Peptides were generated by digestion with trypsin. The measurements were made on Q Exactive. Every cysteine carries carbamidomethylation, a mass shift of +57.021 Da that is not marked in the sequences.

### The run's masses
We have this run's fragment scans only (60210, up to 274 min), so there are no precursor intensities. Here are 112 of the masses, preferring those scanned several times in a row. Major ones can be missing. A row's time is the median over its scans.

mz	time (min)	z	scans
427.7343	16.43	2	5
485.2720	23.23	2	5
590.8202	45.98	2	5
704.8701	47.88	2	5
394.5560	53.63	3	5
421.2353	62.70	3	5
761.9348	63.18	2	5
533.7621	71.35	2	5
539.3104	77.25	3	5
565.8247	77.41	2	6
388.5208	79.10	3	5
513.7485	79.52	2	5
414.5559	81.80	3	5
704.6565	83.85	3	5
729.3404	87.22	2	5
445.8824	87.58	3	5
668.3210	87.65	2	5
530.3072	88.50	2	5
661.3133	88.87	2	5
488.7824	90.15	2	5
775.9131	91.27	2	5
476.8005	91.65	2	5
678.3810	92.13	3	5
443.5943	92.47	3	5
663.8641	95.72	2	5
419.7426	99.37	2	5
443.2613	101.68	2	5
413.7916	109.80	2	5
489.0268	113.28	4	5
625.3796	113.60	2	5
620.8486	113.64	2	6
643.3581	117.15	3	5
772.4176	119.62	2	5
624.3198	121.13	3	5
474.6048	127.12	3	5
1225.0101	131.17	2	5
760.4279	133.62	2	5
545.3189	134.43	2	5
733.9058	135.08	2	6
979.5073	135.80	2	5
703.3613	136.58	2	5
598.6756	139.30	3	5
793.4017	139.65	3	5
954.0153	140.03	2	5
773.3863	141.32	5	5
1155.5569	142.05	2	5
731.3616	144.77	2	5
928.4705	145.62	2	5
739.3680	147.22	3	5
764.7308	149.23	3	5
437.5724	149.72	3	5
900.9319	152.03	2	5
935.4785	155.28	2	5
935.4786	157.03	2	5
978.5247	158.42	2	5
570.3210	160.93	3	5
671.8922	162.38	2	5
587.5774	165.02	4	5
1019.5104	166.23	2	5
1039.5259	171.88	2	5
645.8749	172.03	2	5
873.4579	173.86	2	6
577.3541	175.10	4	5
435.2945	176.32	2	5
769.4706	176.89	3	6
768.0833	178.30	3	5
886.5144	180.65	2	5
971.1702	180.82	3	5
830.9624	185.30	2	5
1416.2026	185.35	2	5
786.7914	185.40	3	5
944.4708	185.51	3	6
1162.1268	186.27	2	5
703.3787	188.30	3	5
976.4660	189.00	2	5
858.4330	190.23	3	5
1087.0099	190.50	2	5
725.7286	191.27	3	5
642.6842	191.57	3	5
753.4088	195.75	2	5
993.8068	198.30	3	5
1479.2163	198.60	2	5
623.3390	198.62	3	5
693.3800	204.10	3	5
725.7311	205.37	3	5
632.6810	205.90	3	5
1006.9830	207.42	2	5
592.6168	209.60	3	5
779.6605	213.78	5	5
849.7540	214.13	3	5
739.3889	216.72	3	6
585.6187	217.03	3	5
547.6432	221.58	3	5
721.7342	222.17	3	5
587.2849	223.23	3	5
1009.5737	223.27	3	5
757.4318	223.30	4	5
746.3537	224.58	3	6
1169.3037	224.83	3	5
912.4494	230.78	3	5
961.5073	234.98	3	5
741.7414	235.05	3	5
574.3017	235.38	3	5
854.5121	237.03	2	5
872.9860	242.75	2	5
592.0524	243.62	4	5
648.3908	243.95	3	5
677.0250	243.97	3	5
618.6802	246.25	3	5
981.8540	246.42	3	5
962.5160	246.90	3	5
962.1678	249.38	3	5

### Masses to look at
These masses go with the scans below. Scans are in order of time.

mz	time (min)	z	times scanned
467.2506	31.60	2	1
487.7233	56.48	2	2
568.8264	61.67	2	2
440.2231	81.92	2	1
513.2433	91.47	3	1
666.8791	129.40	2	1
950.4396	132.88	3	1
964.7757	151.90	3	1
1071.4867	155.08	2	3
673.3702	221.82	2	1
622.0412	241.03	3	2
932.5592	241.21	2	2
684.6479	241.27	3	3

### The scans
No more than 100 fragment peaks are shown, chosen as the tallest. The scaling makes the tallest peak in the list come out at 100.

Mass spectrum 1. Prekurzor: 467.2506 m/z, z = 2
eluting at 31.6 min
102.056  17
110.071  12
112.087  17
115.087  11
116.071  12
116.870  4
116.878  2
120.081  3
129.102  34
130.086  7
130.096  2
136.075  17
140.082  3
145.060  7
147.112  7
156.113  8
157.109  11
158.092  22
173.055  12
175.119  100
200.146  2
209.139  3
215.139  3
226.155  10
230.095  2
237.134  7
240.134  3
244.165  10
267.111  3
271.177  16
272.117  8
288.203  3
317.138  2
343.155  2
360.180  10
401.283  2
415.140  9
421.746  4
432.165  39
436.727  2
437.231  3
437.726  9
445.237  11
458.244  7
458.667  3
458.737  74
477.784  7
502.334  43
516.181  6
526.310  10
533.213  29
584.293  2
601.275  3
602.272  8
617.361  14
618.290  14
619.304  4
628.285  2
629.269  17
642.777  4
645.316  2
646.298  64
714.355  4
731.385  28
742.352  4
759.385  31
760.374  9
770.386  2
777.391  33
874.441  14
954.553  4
Leading candidate: RCDTLIR
Confidence: 99%
Marked peaks: immonium R-NH3 at 112.087; y1-H2O at 157.109; y1-NH3 at 158.092; y1 at 175.119; TL internal at 215.139; b4^2+ at 267.111; y2-NH3 at 271.177; y2 at 288.203; b2 at 317.138; y3 at 401.283; b3-NH3 at 415.140; b3 at 432.165; p-H2O^2+ at 458.244; p-NH3^2+ at 458.737; y4 at 502.334; b4-NH3 at 516.181; b4 at 533.213; y5 at 617.361; b5-H2O at 628.285; b5-NH3 at 629.269; b5 at 646.298; a6 at 731.385; b6-NH3 at 742.352; b6 at 759.385; y6 at 777.391

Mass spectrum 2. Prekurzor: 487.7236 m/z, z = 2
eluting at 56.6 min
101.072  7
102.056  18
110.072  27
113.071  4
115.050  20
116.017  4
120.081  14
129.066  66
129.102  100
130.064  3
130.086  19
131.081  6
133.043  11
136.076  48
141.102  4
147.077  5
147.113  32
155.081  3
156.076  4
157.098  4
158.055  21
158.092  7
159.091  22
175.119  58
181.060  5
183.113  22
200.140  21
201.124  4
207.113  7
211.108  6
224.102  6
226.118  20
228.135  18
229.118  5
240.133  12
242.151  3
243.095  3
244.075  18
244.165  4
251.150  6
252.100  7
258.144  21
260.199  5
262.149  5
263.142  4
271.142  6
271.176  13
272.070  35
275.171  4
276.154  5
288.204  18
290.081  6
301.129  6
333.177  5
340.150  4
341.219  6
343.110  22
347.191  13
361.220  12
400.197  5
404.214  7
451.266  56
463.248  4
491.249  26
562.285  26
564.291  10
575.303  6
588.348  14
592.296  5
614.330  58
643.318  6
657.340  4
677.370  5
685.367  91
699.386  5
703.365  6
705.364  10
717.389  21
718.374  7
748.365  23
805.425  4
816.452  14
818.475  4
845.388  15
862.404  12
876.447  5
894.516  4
Leading candidate: ECAYYLR
Confidence: 99%
Marked peaks: a1 at 102.056; immonium C(cam) at 133.043; immonium Y at 136.076; y1-NH3 at 158.092; y1 at 175.119; y2-NH3 at 271.176; b2-H2O at 272.070; y2 at 288.204; b2 at 290.081; b3-H2O at 343.110; y3 at 451.266; y4 at 614.330; y5 at 685.367
Likely interfering peptide: LNWASAGEK, charge 2, m/z 488.25; its peaks: y1 at 147.113; b2 at 228.135; y2 at 276.154; y3 at 333.177; y4 at 404.214; y5 at 491.249; y6 at 562.285; b6 at 643.318; y7 at 748.365; y8 at 862.404

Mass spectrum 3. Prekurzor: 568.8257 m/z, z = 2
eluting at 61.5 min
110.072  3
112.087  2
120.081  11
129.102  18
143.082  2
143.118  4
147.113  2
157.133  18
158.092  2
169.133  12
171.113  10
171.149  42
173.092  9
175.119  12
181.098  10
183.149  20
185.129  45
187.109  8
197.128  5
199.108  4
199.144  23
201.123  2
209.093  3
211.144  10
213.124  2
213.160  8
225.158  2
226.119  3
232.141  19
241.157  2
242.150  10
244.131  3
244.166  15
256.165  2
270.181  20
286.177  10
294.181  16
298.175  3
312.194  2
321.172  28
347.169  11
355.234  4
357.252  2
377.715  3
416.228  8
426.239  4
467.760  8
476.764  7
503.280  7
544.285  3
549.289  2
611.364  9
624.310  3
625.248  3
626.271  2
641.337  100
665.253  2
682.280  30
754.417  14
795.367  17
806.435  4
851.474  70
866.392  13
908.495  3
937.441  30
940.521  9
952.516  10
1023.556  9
Leading candidate: IATPLPQGPSR
Confidence: 99%
Marked peaks: immonium R-NH3 at 112.087; a2 at 157.133; y1-NH3 at 158.092; TP-CO internal at 171.113; AT internal at 173.092; y1 at 175.119; TP-H2O internal at 181.098; PL-CO internal at 183.149; b2 at 185.129; TP internal at 199.108; PL internal at 211.144; PQ internal at 226.119; b3 at 286.177; TPL-H2O internal at 294.181; TPL internal at 312.194; y6^2+ at 321.172; y7^2+ at 377.715; y4 at 416.228; y8^2+ at 426.239; y9-H2O^2+ at 467.760; y9^2+ at 476.764; y10-H2O^2+ at 503.280; y5 at 544.285; y6-NH3 at 624.310; y6 at 641.337; y7 at 754.417; y8 at 851.474; y9 at 952.516; y10 at 1023.556

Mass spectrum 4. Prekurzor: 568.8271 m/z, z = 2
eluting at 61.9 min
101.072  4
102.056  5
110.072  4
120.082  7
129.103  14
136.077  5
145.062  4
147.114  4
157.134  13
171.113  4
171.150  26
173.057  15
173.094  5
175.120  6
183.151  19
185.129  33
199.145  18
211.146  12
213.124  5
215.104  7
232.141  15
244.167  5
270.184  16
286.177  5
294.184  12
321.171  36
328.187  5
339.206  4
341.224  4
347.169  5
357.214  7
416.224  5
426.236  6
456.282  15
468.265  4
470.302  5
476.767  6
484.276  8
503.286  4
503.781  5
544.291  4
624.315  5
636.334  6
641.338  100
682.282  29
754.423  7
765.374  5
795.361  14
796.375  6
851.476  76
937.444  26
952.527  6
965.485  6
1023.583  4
The same precursor as scan 3 and at about the same time. The peaks in common include scan 3's y5, y6, y6^2+, y7, y8, y8^2+, y9 and y9^2+.
Leading candidate: IATPLPQGPSR
Confidence: 99%
Marked peaks: immonium Q at 101.072; a2 at 157.134; AT internal at 173.094; y1 at 175.120; PL-CO internal at 183.151; b2 at 185.129; PL internal at 211.146; b3 at 286.177; y6^2+ at 321.171; LPQ internal at 339.206; y4 at 416.224; y8^2+ at 426.236; y9^2+ at 476.767; y10-H2O^2+ at 503.286; y5 at 544.291; y6-NH3 at 624.315; y6 at 641.338; y7 at 754.423; y8 at 851.476; y9 at 952.527

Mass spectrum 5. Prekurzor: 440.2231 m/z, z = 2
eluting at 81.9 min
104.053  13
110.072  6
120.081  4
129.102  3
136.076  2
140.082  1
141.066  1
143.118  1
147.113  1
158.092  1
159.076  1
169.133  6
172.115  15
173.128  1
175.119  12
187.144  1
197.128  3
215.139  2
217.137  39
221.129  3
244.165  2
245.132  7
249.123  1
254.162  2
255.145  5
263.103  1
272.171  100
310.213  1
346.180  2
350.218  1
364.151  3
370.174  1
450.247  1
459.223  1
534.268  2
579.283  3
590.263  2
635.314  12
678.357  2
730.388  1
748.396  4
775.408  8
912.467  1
Leading candidate: MLTFDPR
Confidence: 99%
Marked peaks: immonium M at 104.053; immonium F at 120.081; y1-NH3 at 158.092; y1 at 175.119; LT-CO internal at 187.144; LT-H2O internal at 197.128; LT internal at 215.139; a2 at 217.137; TF-CO internal at 221.129; b2 at 245.132; TF internal at 249.123; y2-H2O at 254.162; y2-NH3 at 255.145; FD internal at 263.103; y2 at 272.171; b3 at 346.180; TFD internal at 364.151; y3-NH3 at 370.174; y4 at 534.268; b5-H2O at 590.263; y5 at 635.314; y6-H2O at 730.388; y6 at 748.396

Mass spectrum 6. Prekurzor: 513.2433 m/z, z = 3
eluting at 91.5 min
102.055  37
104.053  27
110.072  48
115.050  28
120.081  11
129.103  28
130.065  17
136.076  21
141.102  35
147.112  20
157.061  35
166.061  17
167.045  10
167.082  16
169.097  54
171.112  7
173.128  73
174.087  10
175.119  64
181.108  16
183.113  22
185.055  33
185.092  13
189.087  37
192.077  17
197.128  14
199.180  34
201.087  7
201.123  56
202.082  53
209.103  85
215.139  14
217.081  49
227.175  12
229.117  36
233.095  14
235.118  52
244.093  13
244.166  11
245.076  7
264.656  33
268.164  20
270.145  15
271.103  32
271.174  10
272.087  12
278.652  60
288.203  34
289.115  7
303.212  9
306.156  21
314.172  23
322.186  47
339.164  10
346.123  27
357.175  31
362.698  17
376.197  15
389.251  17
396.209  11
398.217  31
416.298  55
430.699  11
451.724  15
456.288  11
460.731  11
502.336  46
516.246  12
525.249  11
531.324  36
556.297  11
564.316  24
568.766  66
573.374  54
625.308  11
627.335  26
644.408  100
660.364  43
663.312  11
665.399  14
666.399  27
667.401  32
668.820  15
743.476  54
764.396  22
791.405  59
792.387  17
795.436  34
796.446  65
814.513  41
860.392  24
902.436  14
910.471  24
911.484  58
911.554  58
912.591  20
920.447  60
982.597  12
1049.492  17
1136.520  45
Leading candidate: VDELCEDEMKLR via the M+1 peak
Confidence: 45%
Marked peaks: immonium E at 102.055; immonium M at 104.053; y1 at 175.119; y2-NH3 at 271.174; y2 at 288.203; y6^2+ at 396.209; y3 at 416.298; y7-H2O^2+ at 451.724; y7^2+ at 460.731; y6 at 791.405; y7-H2O at 902.436; y7 at 920.447

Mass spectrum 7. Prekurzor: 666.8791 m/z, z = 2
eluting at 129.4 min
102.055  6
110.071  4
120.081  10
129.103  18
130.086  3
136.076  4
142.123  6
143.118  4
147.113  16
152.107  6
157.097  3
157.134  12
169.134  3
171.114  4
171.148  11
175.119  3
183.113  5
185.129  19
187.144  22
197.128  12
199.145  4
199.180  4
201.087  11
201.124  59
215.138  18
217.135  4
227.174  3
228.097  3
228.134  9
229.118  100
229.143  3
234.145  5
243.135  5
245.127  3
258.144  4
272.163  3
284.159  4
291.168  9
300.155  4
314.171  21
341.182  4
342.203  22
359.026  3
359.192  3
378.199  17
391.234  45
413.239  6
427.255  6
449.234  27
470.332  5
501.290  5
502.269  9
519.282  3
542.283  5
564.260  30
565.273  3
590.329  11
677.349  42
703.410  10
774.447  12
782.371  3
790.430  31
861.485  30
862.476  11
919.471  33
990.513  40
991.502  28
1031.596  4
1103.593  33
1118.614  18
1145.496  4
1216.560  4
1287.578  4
Leading candidate: LTSGLSALAQPFK
Confidence: 99%
Marked peaks: immonium F at 120.081; y1-H2O at 129.103; y1-NH3 at 130.086; y1 at 147.113; a2 at 187.144; b2-H2O at 197.128; b2 at 215.138; SGL internal at 258.144; b3-H2O at 284.159; b4-H2O at 341.182; b4 at 359.192; y3 at 391.234; y4-NH3 at 502.269; y4 at 519.282; y5 at 590.329; y6 at 703.410; y7 at 774.447; y8 at 861.485; y10 at 1031.596; y11 at 1118.614

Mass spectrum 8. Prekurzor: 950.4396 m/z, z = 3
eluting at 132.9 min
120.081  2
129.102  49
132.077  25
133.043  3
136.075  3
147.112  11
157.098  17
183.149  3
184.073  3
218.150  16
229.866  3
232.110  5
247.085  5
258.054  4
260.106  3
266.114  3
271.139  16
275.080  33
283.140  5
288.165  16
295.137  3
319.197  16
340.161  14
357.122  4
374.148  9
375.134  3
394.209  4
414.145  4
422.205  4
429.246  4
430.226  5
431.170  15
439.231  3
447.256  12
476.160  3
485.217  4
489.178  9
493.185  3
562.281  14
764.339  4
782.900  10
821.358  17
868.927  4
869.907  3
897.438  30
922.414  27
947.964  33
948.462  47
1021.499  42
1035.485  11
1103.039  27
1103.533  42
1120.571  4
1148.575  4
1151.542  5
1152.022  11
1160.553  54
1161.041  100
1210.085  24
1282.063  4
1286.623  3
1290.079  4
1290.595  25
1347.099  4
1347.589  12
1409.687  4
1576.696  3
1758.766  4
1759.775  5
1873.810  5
Leading candidate: GVNCVDYFTGGDRPYLITGSDDQTAK
Confidence: 99%
Marked peaks: immonium F at 120.081; a2 at 129.102; immonium C(cam) at 133.043; immonium Y at 136.075; y1 at 147.112; b2 at 157.098; y2 at 218.150; CV-CO internal at 232.110; NC-CO internal at 247.085; CV internal at 260.106; b3 at 271.139; NC internal at 275.080; y3 at 319.197; VNC internal at 374.148; CVD internal at 375.134; b4-NH3 at 414.145; y4-H2O at 429.246; y4-NH3 at 430.226; b4 at 431.170; y4 at 447.256; NCVD internal at 489.178; y5 at 562.281; y7 at 764.339; y14^2+ at 782.900; y8 at 821.358; y16^2+ at 868.927; y17^2+ at 897.438; y9 at 922.414; y18^2+ at 947.964; y18^2+ isotope at 948.462; y19^2+ at 1021.499; y10 at 1035.485; y20^2+ at 1103.039; y20^2+ isotope at 1103.533; y11 at 1148.575; y21-H2O^2+ at 1151.542; y21-NH3^2+ at 1152.022; y21^2+ at 1160.553; y22^2+ at 1210.085; y23^2+ at 1290.079; y24^2+ at 1347.099

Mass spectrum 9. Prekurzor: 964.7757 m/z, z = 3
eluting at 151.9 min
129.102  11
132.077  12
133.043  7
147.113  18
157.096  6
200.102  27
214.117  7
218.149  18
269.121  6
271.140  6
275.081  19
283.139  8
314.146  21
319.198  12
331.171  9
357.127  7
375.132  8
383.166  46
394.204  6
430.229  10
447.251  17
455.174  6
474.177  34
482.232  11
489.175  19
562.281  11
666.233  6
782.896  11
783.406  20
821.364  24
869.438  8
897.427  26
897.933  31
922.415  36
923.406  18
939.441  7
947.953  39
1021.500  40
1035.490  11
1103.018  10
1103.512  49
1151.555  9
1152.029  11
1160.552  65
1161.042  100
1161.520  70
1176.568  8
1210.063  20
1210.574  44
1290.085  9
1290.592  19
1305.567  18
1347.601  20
Against scan 8, this peptide measures about 43.01 Da heavier. Recurring here: scan 8's y14^2+, y17^2+, y18^2+, y19^2+, y20^2+, y21^2+, y22^2+ and y23^2+. Moved by the same mass: scan 8's b2 to 200.102, b3 to 314.146, b4 to 474.177.
Leading candidate: [Carbamyl]-GVNCVDYFTGGDRPYLITGSDDQTAK
Confidence: 85%
Marked peaks: y1-H2O at 129.102; immonium C(cam) at 133.043; y1 at 147.113; b2 at 200.102; VN internal at 214.117; y2 at 218.149; NC internal at 275.081; b3 at 314.146; y3 at 319.198; CVD internal at 375.132; y4-NH3 at 430.229; y4 at 447.251; b4 at 474.177; NCVD internal at 489.175; y5 at 562.281; y14^2+ at 782.896; y8 at 821.364; y17^2+ at 897.427; y17^2+ isotope at 897.933; y9 at 922.415; y18-NH3^2+ at 939.441; y18^2+ at 947.953; y19^2+ at 1021.500; y10 at 1035.490; y20^2+ at 1103.018; y21-H2O^2+ at 1151.555; y21-NH3^2+ at 1152.029; y21^2+ at 1160.552; y22^2+ at 1210.063; y22^2+ isotope at 1210.574; y23^2+ at 1290.085; y23^2+ isotope at 1290.592

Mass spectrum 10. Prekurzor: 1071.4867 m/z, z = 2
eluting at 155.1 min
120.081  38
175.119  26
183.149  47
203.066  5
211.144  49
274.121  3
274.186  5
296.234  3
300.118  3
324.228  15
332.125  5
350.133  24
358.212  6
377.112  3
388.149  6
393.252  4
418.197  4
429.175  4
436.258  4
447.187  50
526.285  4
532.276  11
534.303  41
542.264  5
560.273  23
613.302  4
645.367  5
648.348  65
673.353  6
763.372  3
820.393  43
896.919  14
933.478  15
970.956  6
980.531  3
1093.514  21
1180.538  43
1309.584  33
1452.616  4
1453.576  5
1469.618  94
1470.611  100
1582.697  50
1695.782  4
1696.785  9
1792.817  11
Leading candidate: SDFPIICESCLGDNPYVR
Confidence: 99%
Marked peaks: immonium F at 120.081; y1 at 175.119; PI-CO internal at 183.149; b2 at 203.066; PI internal at 211.144; IC internal at 274.121; y2 at 274.186; PII internal at 324.228; b3-H2O at 332.125; b3 at 350.133; FPI internal at 358.212; CES internal at 377.112; b4-H2O at 429.175; b4 at 447.187; a5 at 532.276; y4 at 534.303; b5-H2O at 542.264; b5 at 560.273; PIICE internal at 613.302; y5 at 648.348; b6 at 673.353; y6 at 763.372; y7 at 820.393; y15^2+ at 896.919; y8 at 933.478; y9 at 1093.514; y10 at 1180.538; y11 at 1309.584; y12 at 1469.618; y12 isotope at 1470.611; y13 at 1582.697; y14 at 1695.782; y15 at 1792.817

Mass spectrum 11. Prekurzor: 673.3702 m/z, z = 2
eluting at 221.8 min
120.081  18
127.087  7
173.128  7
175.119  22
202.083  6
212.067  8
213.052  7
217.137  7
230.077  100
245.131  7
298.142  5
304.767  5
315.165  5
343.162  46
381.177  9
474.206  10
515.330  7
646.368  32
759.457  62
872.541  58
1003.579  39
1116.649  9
Leading candidate: DNLMILMNLLR
Confidence: 99%
Marked peaks: y1 at 175.119; a2 at 202.083; b2-H2O at 212.067; b2-NH3 at 213.052; LM-CO internal at 217.137; b2 at 230.077; LM internal at 245.131; a3 at 315.165; b3 at 343.162; b4 at 474.206; y4 at 515.330; y5 at 646.368; y6 at 759.457; y7 at 872.541; y8 at 1003.579; y9 at 1116.649

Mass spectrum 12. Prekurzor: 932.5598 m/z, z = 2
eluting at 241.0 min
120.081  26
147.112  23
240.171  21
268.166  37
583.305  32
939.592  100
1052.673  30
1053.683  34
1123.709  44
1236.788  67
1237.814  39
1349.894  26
Leading candidate: SCPGIILALPIIGITLGR
Confidence: 65%
Also possible: SCPGIILALPILGITIGR (prob. 25%)
Marked peaks (best match): y9 at 939.592; y10 at 1052.673; y10 isotope at 1053.683; y11 at 1123.709; y12 at 1236.788

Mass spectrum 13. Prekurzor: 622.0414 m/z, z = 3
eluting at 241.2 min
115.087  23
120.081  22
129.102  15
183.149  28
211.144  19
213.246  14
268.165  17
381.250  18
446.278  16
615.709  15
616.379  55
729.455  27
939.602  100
Leading candidate: SCPGIILALPIIGITLGR
Confidence: 45%
Also possible: SCPGIILALPILGITIGR (prob. 15%)
Marked peaks (best match): LP-CO internal at 183.149; LP internal at 211.144; PGI internal at 268.165; PGII internal at 381.250; y4 at 446.278; y6 at 616.379; y7 at 729.455; y9 at 939.602

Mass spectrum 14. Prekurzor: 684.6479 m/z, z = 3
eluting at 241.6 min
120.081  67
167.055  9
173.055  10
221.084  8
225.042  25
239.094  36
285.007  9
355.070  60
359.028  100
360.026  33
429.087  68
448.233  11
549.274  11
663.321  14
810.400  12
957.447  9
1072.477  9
Leading candidate: GDSPMEHILDFFNTWSR
Confidence: 90%
Marked peaks: immonium F at 120.081; b2 at 173.055; y3 at 448.233; y4 at 549.274; y5 at 663.321; y6 at 810.400; y7 at 957.447; y8 at 1072.477

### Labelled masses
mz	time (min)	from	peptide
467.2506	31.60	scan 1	RCDTLIR
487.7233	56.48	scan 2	ECAYYLR
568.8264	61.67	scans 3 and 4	IATPLPQGPSR
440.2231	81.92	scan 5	MLTFDPR
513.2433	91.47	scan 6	VDELCEDEMKLR via the M+1 peak (only a guess)
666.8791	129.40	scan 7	LTSGLSALAQPFK
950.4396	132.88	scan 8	GVNCVDYFTGGDRPYLITGSDDQTAK
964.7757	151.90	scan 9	[Carbamyl]-GVNCVDYFTGGDRPYLITGSDDQTAK
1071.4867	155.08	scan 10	SDFPIICESCLGDNPYVR
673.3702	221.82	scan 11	DNLMILMNLLR
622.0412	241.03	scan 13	SCPGIILALPIIGITLGR (only a guess)
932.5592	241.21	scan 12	SCPGIILALPIIGITLGR (I or L uncertain)
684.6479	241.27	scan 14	GDSPMEHILDFFNTWSR